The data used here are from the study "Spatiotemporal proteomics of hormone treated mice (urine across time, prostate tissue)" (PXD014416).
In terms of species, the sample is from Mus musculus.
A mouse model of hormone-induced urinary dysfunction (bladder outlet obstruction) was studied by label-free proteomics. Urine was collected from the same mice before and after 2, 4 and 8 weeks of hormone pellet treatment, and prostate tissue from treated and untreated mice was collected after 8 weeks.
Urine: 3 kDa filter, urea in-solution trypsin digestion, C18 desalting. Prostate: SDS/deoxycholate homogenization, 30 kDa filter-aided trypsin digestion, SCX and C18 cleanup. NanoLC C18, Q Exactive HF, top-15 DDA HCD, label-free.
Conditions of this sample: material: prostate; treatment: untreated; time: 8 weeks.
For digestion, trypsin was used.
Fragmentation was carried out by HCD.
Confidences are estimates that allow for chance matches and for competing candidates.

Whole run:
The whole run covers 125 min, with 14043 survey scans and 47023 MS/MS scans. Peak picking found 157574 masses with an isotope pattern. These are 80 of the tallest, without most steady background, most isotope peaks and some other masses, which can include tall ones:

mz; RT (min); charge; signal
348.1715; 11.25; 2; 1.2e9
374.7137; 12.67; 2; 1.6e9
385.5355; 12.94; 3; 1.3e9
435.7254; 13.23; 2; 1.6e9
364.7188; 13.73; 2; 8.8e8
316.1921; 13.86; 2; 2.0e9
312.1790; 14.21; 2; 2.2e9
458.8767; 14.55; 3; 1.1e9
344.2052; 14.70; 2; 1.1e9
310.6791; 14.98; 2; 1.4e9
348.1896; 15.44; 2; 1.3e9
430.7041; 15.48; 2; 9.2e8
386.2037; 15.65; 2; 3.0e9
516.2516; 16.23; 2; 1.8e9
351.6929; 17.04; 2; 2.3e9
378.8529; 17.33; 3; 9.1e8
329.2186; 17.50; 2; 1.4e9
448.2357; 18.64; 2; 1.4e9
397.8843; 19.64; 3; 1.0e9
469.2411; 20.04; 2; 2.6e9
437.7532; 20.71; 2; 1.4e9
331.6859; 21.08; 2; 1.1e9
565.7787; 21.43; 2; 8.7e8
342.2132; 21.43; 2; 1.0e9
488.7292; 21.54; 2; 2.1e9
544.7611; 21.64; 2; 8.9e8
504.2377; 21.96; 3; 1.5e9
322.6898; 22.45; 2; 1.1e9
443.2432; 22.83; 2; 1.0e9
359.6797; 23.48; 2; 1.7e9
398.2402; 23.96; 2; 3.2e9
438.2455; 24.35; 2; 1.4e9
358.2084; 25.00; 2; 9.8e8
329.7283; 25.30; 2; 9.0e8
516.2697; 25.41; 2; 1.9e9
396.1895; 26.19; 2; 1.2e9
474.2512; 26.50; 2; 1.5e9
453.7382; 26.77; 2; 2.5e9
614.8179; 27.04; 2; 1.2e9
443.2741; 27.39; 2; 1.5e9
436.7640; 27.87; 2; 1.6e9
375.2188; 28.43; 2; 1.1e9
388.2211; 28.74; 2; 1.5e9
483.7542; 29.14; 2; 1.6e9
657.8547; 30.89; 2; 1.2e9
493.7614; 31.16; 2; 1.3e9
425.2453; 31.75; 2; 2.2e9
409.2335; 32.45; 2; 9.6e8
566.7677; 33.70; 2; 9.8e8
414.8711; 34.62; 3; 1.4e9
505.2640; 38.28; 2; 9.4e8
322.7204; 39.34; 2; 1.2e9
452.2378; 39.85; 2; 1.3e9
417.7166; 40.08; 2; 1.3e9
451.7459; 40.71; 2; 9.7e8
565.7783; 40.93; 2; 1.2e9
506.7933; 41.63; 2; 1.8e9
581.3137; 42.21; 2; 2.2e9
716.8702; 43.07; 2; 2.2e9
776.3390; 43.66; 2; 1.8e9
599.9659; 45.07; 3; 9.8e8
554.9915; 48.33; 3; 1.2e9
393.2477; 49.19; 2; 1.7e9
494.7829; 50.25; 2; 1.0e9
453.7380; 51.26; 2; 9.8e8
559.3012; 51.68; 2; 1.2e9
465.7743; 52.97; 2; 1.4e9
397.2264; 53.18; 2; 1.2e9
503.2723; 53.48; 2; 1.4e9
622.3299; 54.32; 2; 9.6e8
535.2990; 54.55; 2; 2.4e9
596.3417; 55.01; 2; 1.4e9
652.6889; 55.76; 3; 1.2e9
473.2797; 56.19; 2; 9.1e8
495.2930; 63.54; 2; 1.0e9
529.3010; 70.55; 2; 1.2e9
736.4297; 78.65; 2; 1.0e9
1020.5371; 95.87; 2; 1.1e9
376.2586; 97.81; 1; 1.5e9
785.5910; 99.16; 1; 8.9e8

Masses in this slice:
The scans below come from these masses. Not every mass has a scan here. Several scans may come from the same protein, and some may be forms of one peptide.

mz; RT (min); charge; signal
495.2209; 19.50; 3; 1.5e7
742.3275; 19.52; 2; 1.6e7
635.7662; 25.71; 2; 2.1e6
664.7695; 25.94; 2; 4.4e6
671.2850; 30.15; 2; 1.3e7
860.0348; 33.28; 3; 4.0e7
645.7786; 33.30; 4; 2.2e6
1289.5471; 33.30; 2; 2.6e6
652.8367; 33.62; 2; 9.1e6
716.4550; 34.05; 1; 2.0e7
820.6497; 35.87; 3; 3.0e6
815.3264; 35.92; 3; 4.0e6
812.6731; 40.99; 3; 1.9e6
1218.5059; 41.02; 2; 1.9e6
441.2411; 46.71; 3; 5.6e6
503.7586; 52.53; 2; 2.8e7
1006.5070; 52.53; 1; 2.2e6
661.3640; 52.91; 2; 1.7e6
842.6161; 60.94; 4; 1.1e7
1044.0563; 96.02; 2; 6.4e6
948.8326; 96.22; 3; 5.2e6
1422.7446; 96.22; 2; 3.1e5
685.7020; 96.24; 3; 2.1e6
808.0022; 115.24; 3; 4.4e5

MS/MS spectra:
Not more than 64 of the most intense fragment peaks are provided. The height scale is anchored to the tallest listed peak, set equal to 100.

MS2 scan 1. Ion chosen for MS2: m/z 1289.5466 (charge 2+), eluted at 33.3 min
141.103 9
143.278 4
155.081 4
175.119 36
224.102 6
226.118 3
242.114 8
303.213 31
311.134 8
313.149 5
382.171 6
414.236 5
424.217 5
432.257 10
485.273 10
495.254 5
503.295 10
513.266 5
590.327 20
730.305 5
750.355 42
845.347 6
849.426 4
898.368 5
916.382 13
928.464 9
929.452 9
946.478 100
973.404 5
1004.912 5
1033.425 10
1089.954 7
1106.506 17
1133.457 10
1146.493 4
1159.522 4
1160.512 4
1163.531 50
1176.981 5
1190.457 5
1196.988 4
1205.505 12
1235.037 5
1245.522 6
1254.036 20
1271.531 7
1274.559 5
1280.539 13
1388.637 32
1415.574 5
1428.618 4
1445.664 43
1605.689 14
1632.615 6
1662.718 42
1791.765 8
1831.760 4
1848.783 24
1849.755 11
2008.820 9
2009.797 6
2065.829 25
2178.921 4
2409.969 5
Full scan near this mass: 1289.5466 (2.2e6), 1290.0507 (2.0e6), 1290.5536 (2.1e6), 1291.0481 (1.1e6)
Top candidate: APGSSLGC[+57.0215]GEGC[+57.0215]GPQGC[+57.0215]PVC[+57.0215]SAEKR
ID confidence: 0.99
Protein: Mucin-2 (Fcgbpl1, E9PVG8)
Explained peaks:
946.478,y8
1163.531,y10
1445.664,y13
750.355,y6
1662.718,y15
175.119,y1
1388.637,y12
303.213,y2
2065.829,y19
1848.783,y17
590.327,y5
1254.036,y24++
1106.506,y9
1605.689,y14
916.382,b10
1280.539,precursor-H2O++
1205.505,y23++
503.295,y4
485.273,a6
1033.425,y19++
432.257,y3
2008.820,y18
929.452,y8-NH3
928.464,y8-H2O
141.103,a2
242.114,int PGS
1791.765,y16
1089.954,y20++
382.171,b5-H2O
224.102,int PGS-H2O
1632.615,b17
1245.522,y24-NH3++
1190.457,b13
1274.559,y11-NH3
1004.912,y18++
495.254,b6-H2O
973.404,b11
1415.574,b15
2409.969,y23
1176.981,y22++
513.266,b6
898.368,b10-H2O
313.149,b4
1146.493,y10-NH3
849.426,y7
2178.921,y20
1428.618,y13-NH3
155.081,int PG
1196.988,y23-NH3++
1831.760,y17-NH3
226.118,b3

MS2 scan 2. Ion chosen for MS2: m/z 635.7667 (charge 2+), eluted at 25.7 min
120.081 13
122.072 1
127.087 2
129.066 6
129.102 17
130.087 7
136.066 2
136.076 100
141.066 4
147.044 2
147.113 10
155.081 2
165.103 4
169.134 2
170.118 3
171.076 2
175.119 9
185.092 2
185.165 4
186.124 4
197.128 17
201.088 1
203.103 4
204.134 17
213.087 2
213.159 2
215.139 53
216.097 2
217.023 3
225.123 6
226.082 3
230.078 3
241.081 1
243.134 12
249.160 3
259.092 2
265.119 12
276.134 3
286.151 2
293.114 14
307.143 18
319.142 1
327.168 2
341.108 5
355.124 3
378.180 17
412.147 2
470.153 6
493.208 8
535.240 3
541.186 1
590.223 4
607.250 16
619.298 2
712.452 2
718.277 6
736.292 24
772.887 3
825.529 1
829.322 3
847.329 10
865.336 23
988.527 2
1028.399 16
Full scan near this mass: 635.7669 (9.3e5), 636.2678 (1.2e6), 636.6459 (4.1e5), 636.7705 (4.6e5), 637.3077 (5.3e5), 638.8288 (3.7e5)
Top candidate: ELYEENDACGK
ID confidence: 0.99
Protein: Mucin-2 (Fcgbpl1, E9PVG8)
Explained peaks:
136.076,imm(Y)
215.139,a2
736.292,y7
865.336,y8
307.143,y3
129.102,y1-H2O
204.134,y2
378.180,y4
607.250,y6
1028.399,y9
293.114,int YE
243.134,b2
265.119,int YE-CO
847.329,y8-H2O
147.113,y1
493.208,y5
130.087,y1-NH3
718.277,y7-H2O
225.123,b2-H2O
590.223,y6-NH3
186.124,y2-H2O
230.078,int ND
535.240,b4
259.092,int EE
241.081,int EE-H2O

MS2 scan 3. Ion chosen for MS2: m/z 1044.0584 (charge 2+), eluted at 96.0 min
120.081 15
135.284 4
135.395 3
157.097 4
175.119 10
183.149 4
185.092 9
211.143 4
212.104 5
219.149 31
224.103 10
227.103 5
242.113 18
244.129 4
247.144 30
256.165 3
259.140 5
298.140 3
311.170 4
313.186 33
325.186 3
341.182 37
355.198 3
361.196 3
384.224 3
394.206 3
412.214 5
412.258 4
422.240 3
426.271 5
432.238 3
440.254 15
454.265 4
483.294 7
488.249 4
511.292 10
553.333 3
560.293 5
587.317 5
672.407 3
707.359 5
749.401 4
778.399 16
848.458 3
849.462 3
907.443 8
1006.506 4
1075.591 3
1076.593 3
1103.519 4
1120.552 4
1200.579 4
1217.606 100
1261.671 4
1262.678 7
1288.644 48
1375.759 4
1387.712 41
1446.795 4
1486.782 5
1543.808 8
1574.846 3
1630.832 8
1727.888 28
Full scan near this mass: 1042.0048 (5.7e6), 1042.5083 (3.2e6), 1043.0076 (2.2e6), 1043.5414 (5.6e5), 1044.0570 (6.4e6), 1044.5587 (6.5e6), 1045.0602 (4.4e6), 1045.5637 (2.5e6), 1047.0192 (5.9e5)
Top candidate: FVLPSGVVAPNVEAFGAAWR
ID confidence: 0.99
Protein: Mucin-2 (Fcgbpl1, E9PVG8)
Explained peaks:
1217.606,y11
1288.644,y12
1387.712,y13
341.182,int PSGV
219.149,a2
247.144,b2
1727.888,y17
242.113,int PSG
778.399,y7
120.081,imm(F)
224.103,int PSG-H2O
175.119,y1
185.092,int PS
1543.808,y15
1630.832,y16
907.443,y8
560.293,y5
707.359,y6
1486.782,y14
212.104,int PN
211.143,int LP
1006.506,y9
311.170,int PNV
157.097,int GV
1103.519,y10-NH3
244.129,int SGV
183.149,int LP-CO
1200.579,y11-NH3
1120.552,y10
432.238,y3
256.165,int GVV
361.196,y2
355.198,int LPSG

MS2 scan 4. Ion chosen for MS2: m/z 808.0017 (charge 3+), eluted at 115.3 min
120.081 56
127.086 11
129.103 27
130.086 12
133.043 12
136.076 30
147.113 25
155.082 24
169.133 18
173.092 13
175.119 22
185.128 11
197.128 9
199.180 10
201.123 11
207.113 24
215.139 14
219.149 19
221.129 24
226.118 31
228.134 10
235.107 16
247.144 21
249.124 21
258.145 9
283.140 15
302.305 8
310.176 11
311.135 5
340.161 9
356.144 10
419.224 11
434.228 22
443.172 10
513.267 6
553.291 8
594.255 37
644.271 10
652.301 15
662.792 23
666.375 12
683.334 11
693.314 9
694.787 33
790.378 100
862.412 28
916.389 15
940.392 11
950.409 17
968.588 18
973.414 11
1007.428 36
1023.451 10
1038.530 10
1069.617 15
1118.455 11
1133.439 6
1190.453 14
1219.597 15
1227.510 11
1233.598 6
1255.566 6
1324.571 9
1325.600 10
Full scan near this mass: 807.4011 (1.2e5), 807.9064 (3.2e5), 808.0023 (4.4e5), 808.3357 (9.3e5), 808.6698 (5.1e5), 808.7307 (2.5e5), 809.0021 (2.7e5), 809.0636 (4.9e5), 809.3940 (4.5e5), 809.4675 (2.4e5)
Compared with scan 1, this peptide measures about 156.10 Da lighter. Shared peaks include scan 1's b3, b6, b10, b11 and b13. Moved by the same mass: scan 1's y2 to 147.113 (y1 here), y5 to 434.228 (y4 here), y6 to 594.255 (y5 here), y8 to 790.378 (y7 here), y9 to 950.409 (y8 here).
Top candidate: APGSSLGC[+57.0215]GEGC[+57.0215]GPQGC[+57.0215]PVC[+57.0215]SAEK
ID confidence: 0.99
Protein: Mucin-2 (Fcgbpl1, E9PVG8)
Explained peaks:
790.378,y7
594.255,y5
1007.428,y9
226.118,b3
129.103,y1-H2O
147.113,y1
434.228,y4
950.409,y8
916.389,b10
283.140,int GPQ
1190.453,b13
133.043,imm(C(cam))
130.086,y1-NH3
973.414,b11
1118.455,y10-NH3
644.271,int PVC[+57.0215]SAE
443.172,int C[+57.0215]GPQ
340.161,int GPQG
258.145,y2-H2O
1133.439,b12
513.267,b6

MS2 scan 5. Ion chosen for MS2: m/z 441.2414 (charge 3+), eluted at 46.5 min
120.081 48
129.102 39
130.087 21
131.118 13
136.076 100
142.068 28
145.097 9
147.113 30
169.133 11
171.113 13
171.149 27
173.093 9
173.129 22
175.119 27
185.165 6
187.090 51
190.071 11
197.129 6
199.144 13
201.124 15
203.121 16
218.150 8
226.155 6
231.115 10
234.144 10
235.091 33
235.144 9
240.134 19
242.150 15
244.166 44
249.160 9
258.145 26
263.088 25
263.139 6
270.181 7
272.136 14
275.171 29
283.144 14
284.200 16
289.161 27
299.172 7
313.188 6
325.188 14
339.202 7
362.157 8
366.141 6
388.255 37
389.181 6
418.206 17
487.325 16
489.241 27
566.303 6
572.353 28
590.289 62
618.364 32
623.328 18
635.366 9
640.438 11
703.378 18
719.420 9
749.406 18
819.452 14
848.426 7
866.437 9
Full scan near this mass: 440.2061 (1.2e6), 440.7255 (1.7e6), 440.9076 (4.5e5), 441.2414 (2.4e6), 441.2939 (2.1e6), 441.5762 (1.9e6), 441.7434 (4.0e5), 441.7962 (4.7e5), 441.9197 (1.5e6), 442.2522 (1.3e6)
Top candidate: VVGSIYITAENR
ID confidence: 0.99
Protein: Mucin-2 (Fcgbpl1, E9PVG8)
Explained peaks:
136.076,imm(Y)
590.289,y5
175.119,y1
489.241,y4
171.149,a2
289.161,y2
258.145,int GSI
240.134,int GSI-H2O
703.378,y6
418.206,y3
325.188,b4-H2O
272.136,y2-NH3
199.144,b2
866.437,y7
848.426,y7-H2O

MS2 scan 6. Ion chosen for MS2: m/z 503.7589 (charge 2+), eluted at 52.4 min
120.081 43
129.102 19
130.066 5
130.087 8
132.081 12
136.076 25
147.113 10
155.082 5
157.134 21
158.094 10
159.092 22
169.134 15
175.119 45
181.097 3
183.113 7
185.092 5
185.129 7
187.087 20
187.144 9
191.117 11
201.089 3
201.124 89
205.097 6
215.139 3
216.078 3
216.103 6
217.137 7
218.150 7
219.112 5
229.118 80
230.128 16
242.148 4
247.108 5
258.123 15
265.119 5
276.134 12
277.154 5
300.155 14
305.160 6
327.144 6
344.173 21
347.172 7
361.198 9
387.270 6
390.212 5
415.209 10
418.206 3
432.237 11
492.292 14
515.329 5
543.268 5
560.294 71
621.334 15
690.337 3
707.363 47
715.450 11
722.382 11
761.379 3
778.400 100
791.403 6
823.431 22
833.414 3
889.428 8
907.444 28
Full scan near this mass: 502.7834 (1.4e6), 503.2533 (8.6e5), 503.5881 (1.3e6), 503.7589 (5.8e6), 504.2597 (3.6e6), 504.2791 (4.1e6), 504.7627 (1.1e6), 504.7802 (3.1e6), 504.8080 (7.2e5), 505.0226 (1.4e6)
Against scan 3, the neutral mass is about 1080.60 Da lighter. Recurring here: that scan's y1, y2, y3, y5, y6, y7 and y8.
Top candidate: VEAFGAAWR
ID confidence: 0.99
Protein: Mucin-2 (Fcgbpl1, E9PVG8)
Explained peaks:
778.400,y7
201.124,a2
229.118,b2
560.294,y5
707.363,y6
175.119,y1
120.081,imm(F)
907.444,y8
159.092,imm(W)
344.173,y2-NH3
230.128,int AW-CO
258.123,int AW
300.155,b3
276.134,int AFG
191.117,int AF-CO
432.237,y3
415.209,y3-NH3
158.094,y1-NH3
361.198,y2
889.428,y8-H2O
347.172,int AFGA
205.097,int FG
219.112,int AF
543.268,y5-NH3
690.337,y6-NH3
761.379,y7-NH3
201.089,int EA

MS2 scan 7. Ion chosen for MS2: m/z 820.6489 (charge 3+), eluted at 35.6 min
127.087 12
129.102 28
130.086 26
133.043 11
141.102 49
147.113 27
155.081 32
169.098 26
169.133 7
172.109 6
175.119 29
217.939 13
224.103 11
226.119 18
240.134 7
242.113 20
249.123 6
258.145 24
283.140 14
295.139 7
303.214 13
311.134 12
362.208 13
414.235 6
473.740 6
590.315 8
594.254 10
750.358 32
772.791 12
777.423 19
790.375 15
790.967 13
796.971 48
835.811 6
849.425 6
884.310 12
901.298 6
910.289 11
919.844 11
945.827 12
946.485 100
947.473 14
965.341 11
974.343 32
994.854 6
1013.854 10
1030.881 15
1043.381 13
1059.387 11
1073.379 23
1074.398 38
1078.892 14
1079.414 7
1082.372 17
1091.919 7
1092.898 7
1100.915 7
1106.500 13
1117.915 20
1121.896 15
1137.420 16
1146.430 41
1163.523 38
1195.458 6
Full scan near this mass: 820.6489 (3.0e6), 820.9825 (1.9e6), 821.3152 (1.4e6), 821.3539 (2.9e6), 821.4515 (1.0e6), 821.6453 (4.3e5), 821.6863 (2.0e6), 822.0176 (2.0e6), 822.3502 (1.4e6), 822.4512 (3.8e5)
Top candidate: APGSSLGC[+57.0215]GEGC[+57.0215]GPQGC[+57.0215]PVC[+57.0215]SAEK with a calcium ion in place of two protons (+37.947 Da); the site is not settled
ID confidence: 0.40
Also possible: other, 0.60
Protein: Mucin-2 (Fcgbpl1, E9PVG8), if the peptide is right
Explained peaks:
141.102,a2
796.971,y23+++
1146.430,y22++
1074.398,y20++
974.343,y18++
129.102,y1-H2O
147.113,y1
169.098,b2
130.086,y1-NH3
258.145,y2-H2O
1117.915,y21++
242.113,int PGS
226.119,b3
1137.420,y22-H2O++
790.375,y7
1030.881,y19++
283.140,int GPQ
945.827,y17++
224.103,int PGS-H2O
133.043,imm(C(cam))
965.341,y18-H2O++
594.254,y5
295.139,b4-H2O

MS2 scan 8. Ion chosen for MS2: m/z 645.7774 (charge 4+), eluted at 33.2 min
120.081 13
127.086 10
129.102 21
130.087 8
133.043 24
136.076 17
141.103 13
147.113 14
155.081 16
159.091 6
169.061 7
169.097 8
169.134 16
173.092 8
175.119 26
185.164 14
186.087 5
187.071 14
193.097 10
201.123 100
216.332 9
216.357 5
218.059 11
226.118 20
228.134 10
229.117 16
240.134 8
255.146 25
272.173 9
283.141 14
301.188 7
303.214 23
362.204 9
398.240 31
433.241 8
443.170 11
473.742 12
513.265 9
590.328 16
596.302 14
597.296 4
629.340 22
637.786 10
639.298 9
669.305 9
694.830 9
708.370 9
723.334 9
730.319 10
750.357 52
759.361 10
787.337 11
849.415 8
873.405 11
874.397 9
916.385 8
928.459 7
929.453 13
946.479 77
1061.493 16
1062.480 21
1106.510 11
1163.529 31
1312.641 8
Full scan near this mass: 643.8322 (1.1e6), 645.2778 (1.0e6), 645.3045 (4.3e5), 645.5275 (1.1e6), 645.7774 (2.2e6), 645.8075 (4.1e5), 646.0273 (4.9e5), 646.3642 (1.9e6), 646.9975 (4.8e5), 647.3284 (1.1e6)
Top candidate: APGSSLGC[+57.0215]GEGC[+57.0215]GPQGC[+57.0215]PVC[+57.0215]SAEKR with an M+2 precursor
ID confidence: 0.99
Protein: Mucin-2 (Fcgbpl1, E9PVG8)
Explained peaks:
946.479,y8
750.357,y6
1163.529,y10
175.119,y1
133.043,imm(C(cam))
303.214,y2
226.118,b3
590.328,y5
283.141,int GPQ
141.103,a2
929.453,y8-NH3
473.742,y8++
1106.510,y9
787.337,b9
443.170,int C[+57.0215]GPQ
637.786,y11-NH3++
730.319,b8
723.334,y13++
513.265,b6
694.830,y12++
169.097,b2
916.385,b10
928.459,y8-H2O

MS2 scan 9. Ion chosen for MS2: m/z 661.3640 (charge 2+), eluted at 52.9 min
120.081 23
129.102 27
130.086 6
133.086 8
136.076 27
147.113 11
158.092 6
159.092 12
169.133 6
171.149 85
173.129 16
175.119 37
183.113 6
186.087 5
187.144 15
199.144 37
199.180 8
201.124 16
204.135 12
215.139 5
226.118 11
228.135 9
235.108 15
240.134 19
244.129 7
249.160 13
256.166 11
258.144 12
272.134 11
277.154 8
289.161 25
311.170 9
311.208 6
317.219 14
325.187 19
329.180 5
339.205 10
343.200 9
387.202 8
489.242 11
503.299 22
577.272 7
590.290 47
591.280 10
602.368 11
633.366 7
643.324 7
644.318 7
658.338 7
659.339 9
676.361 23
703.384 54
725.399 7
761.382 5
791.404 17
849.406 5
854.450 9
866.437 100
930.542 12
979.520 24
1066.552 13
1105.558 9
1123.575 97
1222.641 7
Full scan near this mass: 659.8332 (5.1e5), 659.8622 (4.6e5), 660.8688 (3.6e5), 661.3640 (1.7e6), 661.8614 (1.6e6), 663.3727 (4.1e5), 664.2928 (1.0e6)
The same neutral mass as scan 5, at another charge, but 6 min later. Shared peaks include that scan's b2, y1, y2, y4, y5 and y7.
Top candidate: VVGSIYITAENR
ID confidence: 0.90
Protein: Mucin-2 (Fcgbpl1, E9PVG8)
Explained peaks:
866.437,y7
1123.575,y10
171.149,a2
590.290,y5
175.119,y1
199.144,b2
136.076,imm(Y)
289.161,y2
979.520,y8
240.134,int GSI-H2O
325.187,b4-H2O
173.129,int SI-CO
201.124,int SI
187.144,int IT-CO
1066.552,y9
249.160,int IY-CO
258.144,int GSI
272.134,y2-NH3
489.242,y4
226.118,int VGS-H2O
256.166,b3
343.200,b4
1105.558,y10-H2O
277.154,int IY
244.129,int VGS
1222.641,y11
158.092,y1-NH3
183.113,int SI-H2O
215.139,int IT
849.406,y7-NH3

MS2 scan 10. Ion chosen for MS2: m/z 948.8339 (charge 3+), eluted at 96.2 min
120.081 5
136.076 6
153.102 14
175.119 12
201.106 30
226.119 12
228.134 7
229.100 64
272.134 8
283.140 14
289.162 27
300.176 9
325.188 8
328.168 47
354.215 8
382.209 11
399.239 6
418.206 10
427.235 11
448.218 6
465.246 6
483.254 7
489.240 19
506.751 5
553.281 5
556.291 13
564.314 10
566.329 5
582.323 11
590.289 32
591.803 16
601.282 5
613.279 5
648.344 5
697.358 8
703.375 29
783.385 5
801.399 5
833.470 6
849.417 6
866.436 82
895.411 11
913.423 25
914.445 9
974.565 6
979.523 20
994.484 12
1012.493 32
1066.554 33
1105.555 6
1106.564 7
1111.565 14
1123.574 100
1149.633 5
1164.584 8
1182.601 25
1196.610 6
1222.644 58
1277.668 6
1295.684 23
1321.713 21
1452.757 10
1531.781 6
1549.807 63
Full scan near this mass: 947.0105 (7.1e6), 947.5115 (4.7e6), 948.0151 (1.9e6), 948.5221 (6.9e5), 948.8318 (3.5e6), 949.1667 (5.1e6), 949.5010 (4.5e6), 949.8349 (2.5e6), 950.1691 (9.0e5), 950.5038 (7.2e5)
Compared with scan 9, the neutral mass is about 1522.77 Da heavier. The peaks in common include scan 9's y2, y4, y5, y7, y8, y9, y10 and y11.
Top candidate: GPQVTVDSEVVALPMVVGSIYITAENR
ID confidence: 0.99
Protein: Mucin-2 (Fcgbpl1, E9PVG8)
Explained peaks:
1123.574,y10
866.436,y7
229.100,int PM
1549.807,y14
1222.644,y11
328.168,int PMV
1066.554,y9
1012.493,b10
590.289,y5
201.106,int PM-CO
703.375,y6
289.162,y2
913.423,b9
1182.601,b12
1295.684,b13
1321.713,y12
979.523,y8
489.240,y4
283.140,b3
1111.565,b11
226.119,int PQ
175.119,y1
994.484,b10-H2O
382.209,b4
427.235,int PMVV
582.323,b6
895.411,b9-H2O
418.206,y3
1452.757,y13
564.314,b6-H2O
354.215,a4
697.358,b7
1164.584,b12-H2O
272.134,y2-NH3
325.188,int PQV
228.134,int QV
483.254,b5
1106.564,y10-H2O 13C
1105.555,y10-H2O
849.417,y7-NH3
1277.668,b13-H2O
136.076,imm(Y)
1531.781,y14-H2O
465.246,b5-H2O
553.281,y10-H2O++

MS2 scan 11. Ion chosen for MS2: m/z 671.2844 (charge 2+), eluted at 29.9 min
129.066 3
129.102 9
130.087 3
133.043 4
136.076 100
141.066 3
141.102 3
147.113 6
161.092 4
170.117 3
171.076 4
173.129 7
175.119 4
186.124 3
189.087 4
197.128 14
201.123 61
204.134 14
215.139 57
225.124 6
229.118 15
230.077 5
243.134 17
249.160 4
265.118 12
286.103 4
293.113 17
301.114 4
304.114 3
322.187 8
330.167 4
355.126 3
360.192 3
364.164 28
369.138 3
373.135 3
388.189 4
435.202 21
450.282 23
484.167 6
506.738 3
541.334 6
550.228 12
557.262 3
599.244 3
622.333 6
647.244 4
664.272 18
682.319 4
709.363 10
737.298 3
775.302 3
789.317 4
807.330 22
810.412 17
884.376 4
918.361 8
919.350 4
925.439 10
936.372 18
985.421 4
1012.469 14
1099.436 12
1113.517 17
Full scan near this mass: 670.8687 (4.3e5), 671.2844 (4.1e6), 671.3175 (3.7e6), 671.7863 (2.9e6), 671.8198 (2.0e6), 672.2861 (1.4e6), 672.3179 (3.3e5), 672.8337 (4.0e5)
Relative to scan 2, the neutral mass is about 71.04 Da heavier. Shared peaks include that scan's b2, y1 and y2. Moved by the same mass: scan 2's y7 to 807.330, y8 to 936.372, y9 to 1099.436.
Top candidate: ELYEE[+14.0157]NDAC[+57.0215]GK
ID confidence: 0.90
Protein: Mucin-2 (Fcgbpl1, E9PVG8)
Explained peaks:
136.076,imm(Y)
215.139,a2
364.164,y3
807.330,y7
435.202,y4
936.372,y8
664.272,y6
243.134,b2
293.113,int YE
204.134,y2
265.118,int YE-CO
1099.436,y9
550.228,y5
129.102,y1-H2O
918.361,y8-H2O
225.124,b2-H2O
147.113,y1
230.077,int ND
919.350,y8-NH3
133.043,imm(C(cam))
388.189,b3-H2O
301.114,int NDA
647.244,y6-NH3
789.317,y7-H2O
373.135,int E[+14.0157]ND
130.087,y1-NH3
186.124,y2-H2O
355.126,int E[+14.0157]ND-H2O

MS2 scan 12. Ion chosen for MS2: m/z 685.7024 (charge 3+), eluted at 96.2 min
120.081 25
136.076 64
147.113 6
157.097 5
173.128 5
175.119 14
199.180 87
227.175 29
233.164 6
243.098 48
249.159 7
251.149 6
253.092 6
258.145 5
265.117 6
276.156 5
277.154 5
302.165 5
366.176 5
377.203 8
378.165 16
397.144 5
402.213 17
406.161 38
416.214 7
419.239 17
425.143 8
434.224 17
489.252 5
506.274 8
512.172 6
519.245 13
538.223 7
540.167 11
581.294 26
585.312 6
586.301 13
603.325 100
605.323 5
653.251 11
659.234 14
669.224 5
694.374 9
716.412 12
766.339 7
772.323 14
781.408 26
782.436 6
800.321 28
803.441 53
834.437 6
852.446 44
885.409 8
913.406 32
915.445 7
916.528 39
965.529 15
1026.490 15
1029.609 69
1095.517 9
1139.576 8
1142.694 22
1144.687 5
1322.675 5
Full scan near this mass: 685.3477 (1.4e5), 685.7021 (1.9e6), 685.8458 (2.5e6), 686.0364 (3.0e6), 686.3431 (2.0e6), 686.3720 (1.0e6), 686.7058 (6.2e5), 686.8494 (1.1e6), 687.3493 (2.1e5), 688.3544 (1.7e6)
Top candidate: LLFDGDDHILISIPSPFR
ID confidence: 0.99
Protein: Mucin-2 (Fcgbpl1, E9PVG8)
Explained peaks:
603.325,y5
199.180,a2
1029.609,y9
803.441,y7
916.528,y8
913.406,b8
227.175,b2
120.081,imm(F)
1142.694,y10
402.213,y3-NH3
419.239,y3
1026.490,b9
175.119,y1
586.301,y5-NH3
716.412,y6
506.274,y4
425.143,int GDDH
885.409,a8
1139.576,b10
251.149,int HI
585.312,y5-H2O
253.092,int DH
366.176,int DHI
302.165,y5++

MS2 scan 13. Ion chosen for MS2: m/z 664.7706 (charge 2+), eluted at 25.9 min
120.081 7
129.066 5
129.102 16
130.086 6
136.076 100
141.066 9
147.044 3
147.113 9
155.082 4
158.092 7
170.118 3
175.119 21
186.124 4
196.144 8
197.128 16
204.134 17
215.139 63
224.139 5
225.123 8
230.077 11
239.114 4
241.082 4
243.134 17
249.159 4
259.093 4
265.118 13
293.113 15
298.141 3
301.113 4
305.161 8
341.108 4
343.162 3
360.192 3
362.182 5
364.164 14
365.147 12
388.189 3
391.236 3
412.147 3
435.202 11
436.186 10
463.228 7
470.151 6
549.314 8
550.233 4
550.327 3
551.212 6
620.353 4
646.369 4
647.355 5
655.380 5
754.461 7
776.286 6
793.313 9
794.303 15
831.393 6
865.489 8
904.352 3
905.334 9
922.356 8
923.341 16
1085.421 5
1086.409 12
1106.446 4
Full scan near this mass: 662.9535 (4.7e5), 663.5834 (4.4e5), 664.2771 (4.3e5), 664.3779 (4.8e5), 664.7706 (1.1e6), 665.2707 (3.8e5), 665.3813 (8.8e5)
Against scan 2, this peptide measures about 58.01 Da heavier. Shared peaks include scan 2's b2, y1 and y2. Moved by the same mass: scan 2's y7 to 794.303, y8 to 923.341, y9 to 1086.409.
Top candidate: ELYEEN[+0.9840]DAC[+57.0215]GK
ID confidence: 0.90
Protein: Mucin-2 (Fcgbpl1, E9PVG8)
Explained peaks:
136.076,imm(Y)
215.139,a2
243.134,b2
204.134,y2
129.102,y1-H2O
923.341,y8
794.303,y7
293.113,int YE
364.164,y3
265.118,int YE-CO
1086.409,y9
435.202,y4
147.113,y1
905.334,y8-H2O
225.123,b2-H2O
130.086,y1-NH3
776.286,y7-H2O
550.233,y5
241.082,int EE-H2O
186.124,y2-H2O
259.093,int EE
388.189,b3-H2O

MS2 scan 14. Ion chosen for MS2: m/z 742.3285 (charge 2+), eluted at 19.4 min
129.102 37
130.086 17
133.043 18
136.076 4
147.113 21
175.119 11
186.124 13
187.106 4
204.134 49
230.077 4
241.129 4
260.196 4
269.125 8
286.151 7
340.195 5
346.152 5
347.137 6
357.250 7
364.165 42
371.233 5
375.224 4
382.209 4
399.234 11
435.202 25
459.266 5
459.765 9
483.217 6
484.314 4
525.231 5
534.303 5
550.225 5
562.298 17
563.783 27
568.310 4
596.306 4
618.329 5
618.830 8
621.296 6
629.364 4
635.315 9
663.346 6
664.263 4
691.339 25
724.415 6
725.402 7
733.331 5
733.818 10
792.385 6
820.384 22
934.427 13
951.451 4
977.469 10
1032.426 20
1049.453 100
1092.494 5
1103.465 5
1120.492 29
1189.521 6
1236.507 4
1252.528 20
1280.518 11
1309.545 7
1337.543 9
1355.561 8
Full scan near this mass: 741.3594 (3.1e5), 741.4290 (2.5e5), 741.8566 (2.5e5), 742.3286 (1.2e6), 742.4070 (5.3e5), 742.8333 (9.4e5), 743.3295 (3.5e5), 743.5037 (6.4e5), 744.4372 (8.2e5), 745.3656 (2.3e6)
Relative to scan 11, this peptide measures about 142.09 Da heavier. Shared peaks include that scan's y1, y2, y3, y4 and y5.
Top candidate: RELYEENDAC[+57.0215]GK
ID confidence: 0.99
Protein: Mucin-2 (Fcgbpl1, E9PVG8)
Explained peaks:
1049.453,b8
204.134,y2
364.165,y3
129.102,y1-H2O
1120.492,b9
691.339,b5
435.202,y4
820.384,b6
147.113,y1
1032.426,b8-NH3
1252.528,a10
133.043,imm(C(cam))
130.086,y1-NH3
562.298,b4
186.124,y2-H2O
934.427,b7
1280.518,b10
399.234,b3
733.818,precursor-NH3++
1337.543,b11
269.125,b2-NH3
1309.545,y11-H2O
286.151,b2
663.346,a5
347.137,y3-NH3
792.385,a6
525.231,b8++
1092.494,a9
1103.465,b9-NH3
534.303,a4
550.225,y5
346.152,y3-H2O
230.077,int ND
187.106,y2-NH3
136.076,imm(Y)
382.209,b3-NH3

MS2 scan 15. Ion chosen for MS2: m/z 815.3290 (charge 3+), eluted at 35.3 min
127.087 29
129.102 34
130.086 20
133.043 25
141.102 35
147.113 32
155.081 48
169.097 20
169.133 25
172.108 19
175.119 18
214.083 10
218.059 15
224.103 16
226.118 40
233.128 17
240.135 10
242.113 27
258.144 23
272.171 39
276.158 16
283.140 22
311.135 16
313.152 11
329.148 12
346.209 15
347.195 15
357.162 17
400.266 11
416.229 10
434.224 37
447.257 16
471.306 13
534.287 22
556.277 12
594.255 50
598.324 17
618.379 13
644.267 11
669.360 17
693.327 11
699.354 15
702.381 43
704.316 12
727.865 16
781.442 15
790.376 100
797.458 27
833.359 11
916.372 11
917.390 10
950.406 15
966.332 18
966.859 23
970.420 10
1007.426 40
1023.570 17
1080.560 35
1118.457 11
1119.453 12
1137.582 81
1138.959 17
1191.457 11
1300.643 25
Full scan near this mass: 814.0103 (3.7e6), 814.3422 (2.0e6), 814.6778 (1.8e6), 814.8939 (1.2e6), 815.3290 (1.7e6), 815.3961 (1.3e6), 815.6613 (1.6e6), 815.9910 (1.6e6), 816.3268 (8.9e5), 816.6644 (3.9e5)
Compared with scan 4, the neutral mass is about 21.98 Da heavier. The peaks in common include scan 4's b3, y1, y4, y5, y7, y8 and y9.
Top candidate: APGSSLGC[+57.0215]GEGC[+57.0215]GPQGC[+57.0215]PVC[+57.0215]SAEK + a sodium ion in place of a proton (+21.982 Da) (site open)
ID confidence: 0.90
Protein: Mucin-2 (Fcgbpl1, E9PVG8)
Explained peaks:
790.376,y7
594.255,y5
226.118,b3
1007.426,y9
434.224,y4
141.102,a2
129.102,y1-H2O
147.113,y1
242.113,int PGS
133.043,imm(C(cam))
258.144,y2-H2O
283.140,int GPQ
130.086,y1-NH3
169.097,b2
276.158,y2
224.103,int PGS-H2O
347.195,y3
950.406,y8
1119.453,y10-NH3 13C
329.148,int PGSS
1118.457,y10-NH3
644.267,int PVC[+57.0215]SAE
693.327,y6
313.152,b4

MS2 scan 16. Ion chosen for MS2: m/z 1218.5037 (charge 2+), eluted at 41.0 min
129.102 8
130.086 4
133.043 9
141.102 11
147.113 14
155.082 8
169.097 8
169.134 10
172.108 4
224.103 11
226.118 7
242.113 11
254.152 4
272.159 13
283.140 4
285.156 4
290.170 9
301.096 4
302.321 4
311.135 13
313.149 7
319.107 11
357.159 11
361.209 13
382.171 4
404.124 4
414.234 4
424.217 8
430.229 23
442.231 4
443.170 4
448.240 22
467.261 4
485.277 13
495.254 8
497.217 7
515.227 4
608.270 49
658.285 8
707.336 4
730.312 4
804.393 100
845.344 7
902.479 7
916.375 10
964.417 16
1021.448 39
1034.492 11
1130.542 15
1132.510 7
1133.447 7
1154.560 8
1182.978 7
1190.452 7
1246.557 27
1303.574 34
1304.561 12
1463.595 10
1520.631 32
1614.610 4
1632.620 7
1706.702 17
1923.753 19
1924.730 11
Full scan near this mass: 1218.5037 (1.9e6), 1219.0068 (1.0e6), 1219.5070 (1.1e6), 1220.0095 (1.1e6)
Relative to scan 4, the neutral mass is about 14.01 Da heavier. The peaks in common include that scan's b3, b10, b12, b13 and y1. Shifted by that mass: scan 4's y4 to 448.240, y5 to 608.270, y7 to 804.393, y8 to 964.417, y9 to 1021.448.
Top candidate: APGSSLGC[+57.0215]GEGC[+57.0215]GPQGC[+57.0215]PVC[+57.0215]SAE[+14.0157]K
ID confidence: 0.90
Protein: Mucin-2 (Fcgbpl1, E9PVG8)
Explained peaks:
804.393,y7
608.270,y5
1021.448,y9
1303.574,y12
1520.631,y14
1246.557,y11
430.229,y4-H2O
448.240,y4
1923.753,y18
1706.702,y16
964.417,y8
147.113,y1
272.159,y2-H2O
361.209,y3
224.103,int PGS-H2O
242.113,int PGS
319.107,int C[+57.0215]SA
357.159,int C[+57.0215]PV
141.102,a2
916.375,b10
1463.595,y13
290.170,y2
133.043,imm(C(cam))
658.285,int PVC[+57.0215]SAE[+14.0157]
129.102,y1-H2O
155.082,int PG
169.097,b2
495.254,b6-H2O
845.344,y16-NH3++
1182.978,y23++
1133.447,b12
1632.620,b17
226.118,b3
313.149,b4
1190.452,b13
283.140,int GPQ
130.086,y1-NH3
301.096,int C[+57.0215]SA-H2O
1614.610,b17-H2O
515.227,int PVC[+57.0215]SA
442.231,int PGSSL
443.170,int C[+57.0215]GPQ
730.312,b8
285.156,a4
707.336,y6
404.124,int GC[+57.0215]GE
382.171,b5-H2O

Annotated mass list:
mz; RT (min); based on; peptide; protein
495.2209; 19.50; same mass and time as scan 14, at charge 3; RELYEENDAC[+57.0215]GK; Fcgbpl1
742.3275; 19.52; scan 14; RELYEENDAC[+57.0215]GK; Fcgbpl1
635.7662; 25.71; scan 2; ELYEENDACGK; Fcgbpl1
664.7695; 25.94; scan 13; ELYEEN[+0.9840]DAC[+57.0215]GK; Fcgbpl1
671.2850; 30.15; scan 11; ELYEE[+14.0157]NDAC[+57.0215]GK; Fcgbpl1
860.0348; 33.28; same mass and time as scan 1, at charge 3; APGSSLGC[+57.0215]GEGC[+57.0215]GPQGC[+57.0215]PVC[+57.0215]SAEKR; Fcgbpl1
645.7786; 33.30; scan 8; APGSSLGC[+57.0215]GEGC[+57.0215]GPQGC[+57.0215]PVC[+57.0215]SAEKR with an M+2 precursor; Fcgbpl1
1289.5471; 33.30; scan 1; APGSSLGC[+57.0215]GEGC[+57.0215]GPQGC[+57.0215]PVC[+57.0215]SAEKR; Fcgbpl1
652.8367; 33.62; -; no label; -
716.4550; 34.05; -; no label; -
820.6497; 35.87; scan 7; APGSSLGC[+57.0215]GEGC[+57.0215]GPQGC[+57.0215]PVC[+57.0215]SAEK, carrying a calcium ion in place of two protons (+37.947 Da) at an undetermined site (only a guess); Fcgbpl1, if the peptide is right
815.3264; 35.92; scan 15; APGSSLGC[+57.0215]GEGC[+57.0215]GPQGC[+57.0215]PVC[+57.0215]SAEK with a sodium ion in place of a proton (+21.982 Da); the site is not settled; Fcgbpl1
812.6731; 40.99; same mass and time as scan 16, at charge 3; APGSSLGC[+57.0215]GEGC[+57.0215]GPQGC[+57.0215]PVC[+57.0215]SAE[+14.0157]K; Fcgbpl1
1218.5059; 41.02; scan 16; APGSSLGC[+57.0215]GEGC[+57.0215]GPQGC[+57.0215]PVC[+57.0215]SAE[+14.0157]K; Fcgbpl1
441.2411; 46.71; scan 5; VVGSIYITAENR; Fcgbpl1
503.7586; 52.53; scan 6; VEAFGAAWR; Fcgbpl1
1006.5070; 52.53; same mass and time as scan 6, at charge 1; VEAFGAAWR; Fcgbpl1
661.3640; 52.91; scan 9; VVGSIYITAENR; Fcgbpl1
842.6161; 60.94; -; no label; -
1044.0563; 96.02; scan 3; FVLPSGVVAPNVEAFGAAWR; Fcgbpl1
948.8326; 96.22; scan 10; GPQVTVDSEVVALPMVVGSIYITAENR; Fcgbpl1
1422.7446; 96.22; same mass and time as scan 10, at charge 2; GPQVTVDSEVVALPMVVGSIYITAENR; Fcgbpl1
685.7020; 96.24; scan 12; LLFDGDDHILISIPSPFR; Fcgbpl1
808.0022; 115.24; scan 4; APGSSLGC[+57.0215]GEGC[+57.0215]GPQGC[+57.0215]PVC[+57.0215]SAEK; Fcgbpl1

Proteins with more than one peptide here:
- Scans 1, 2, 3, 4, 5, 6, 8, 9, 10, 11, 12, 13, 14, 15 and 16: 9 peptides of Mucin-2 (Fcgbpl1, E9PVG8). These scans cover residues 2100-2126, 2138-2155 and 2173-2228 of its 2581 residues. Scan 7 may belong here too.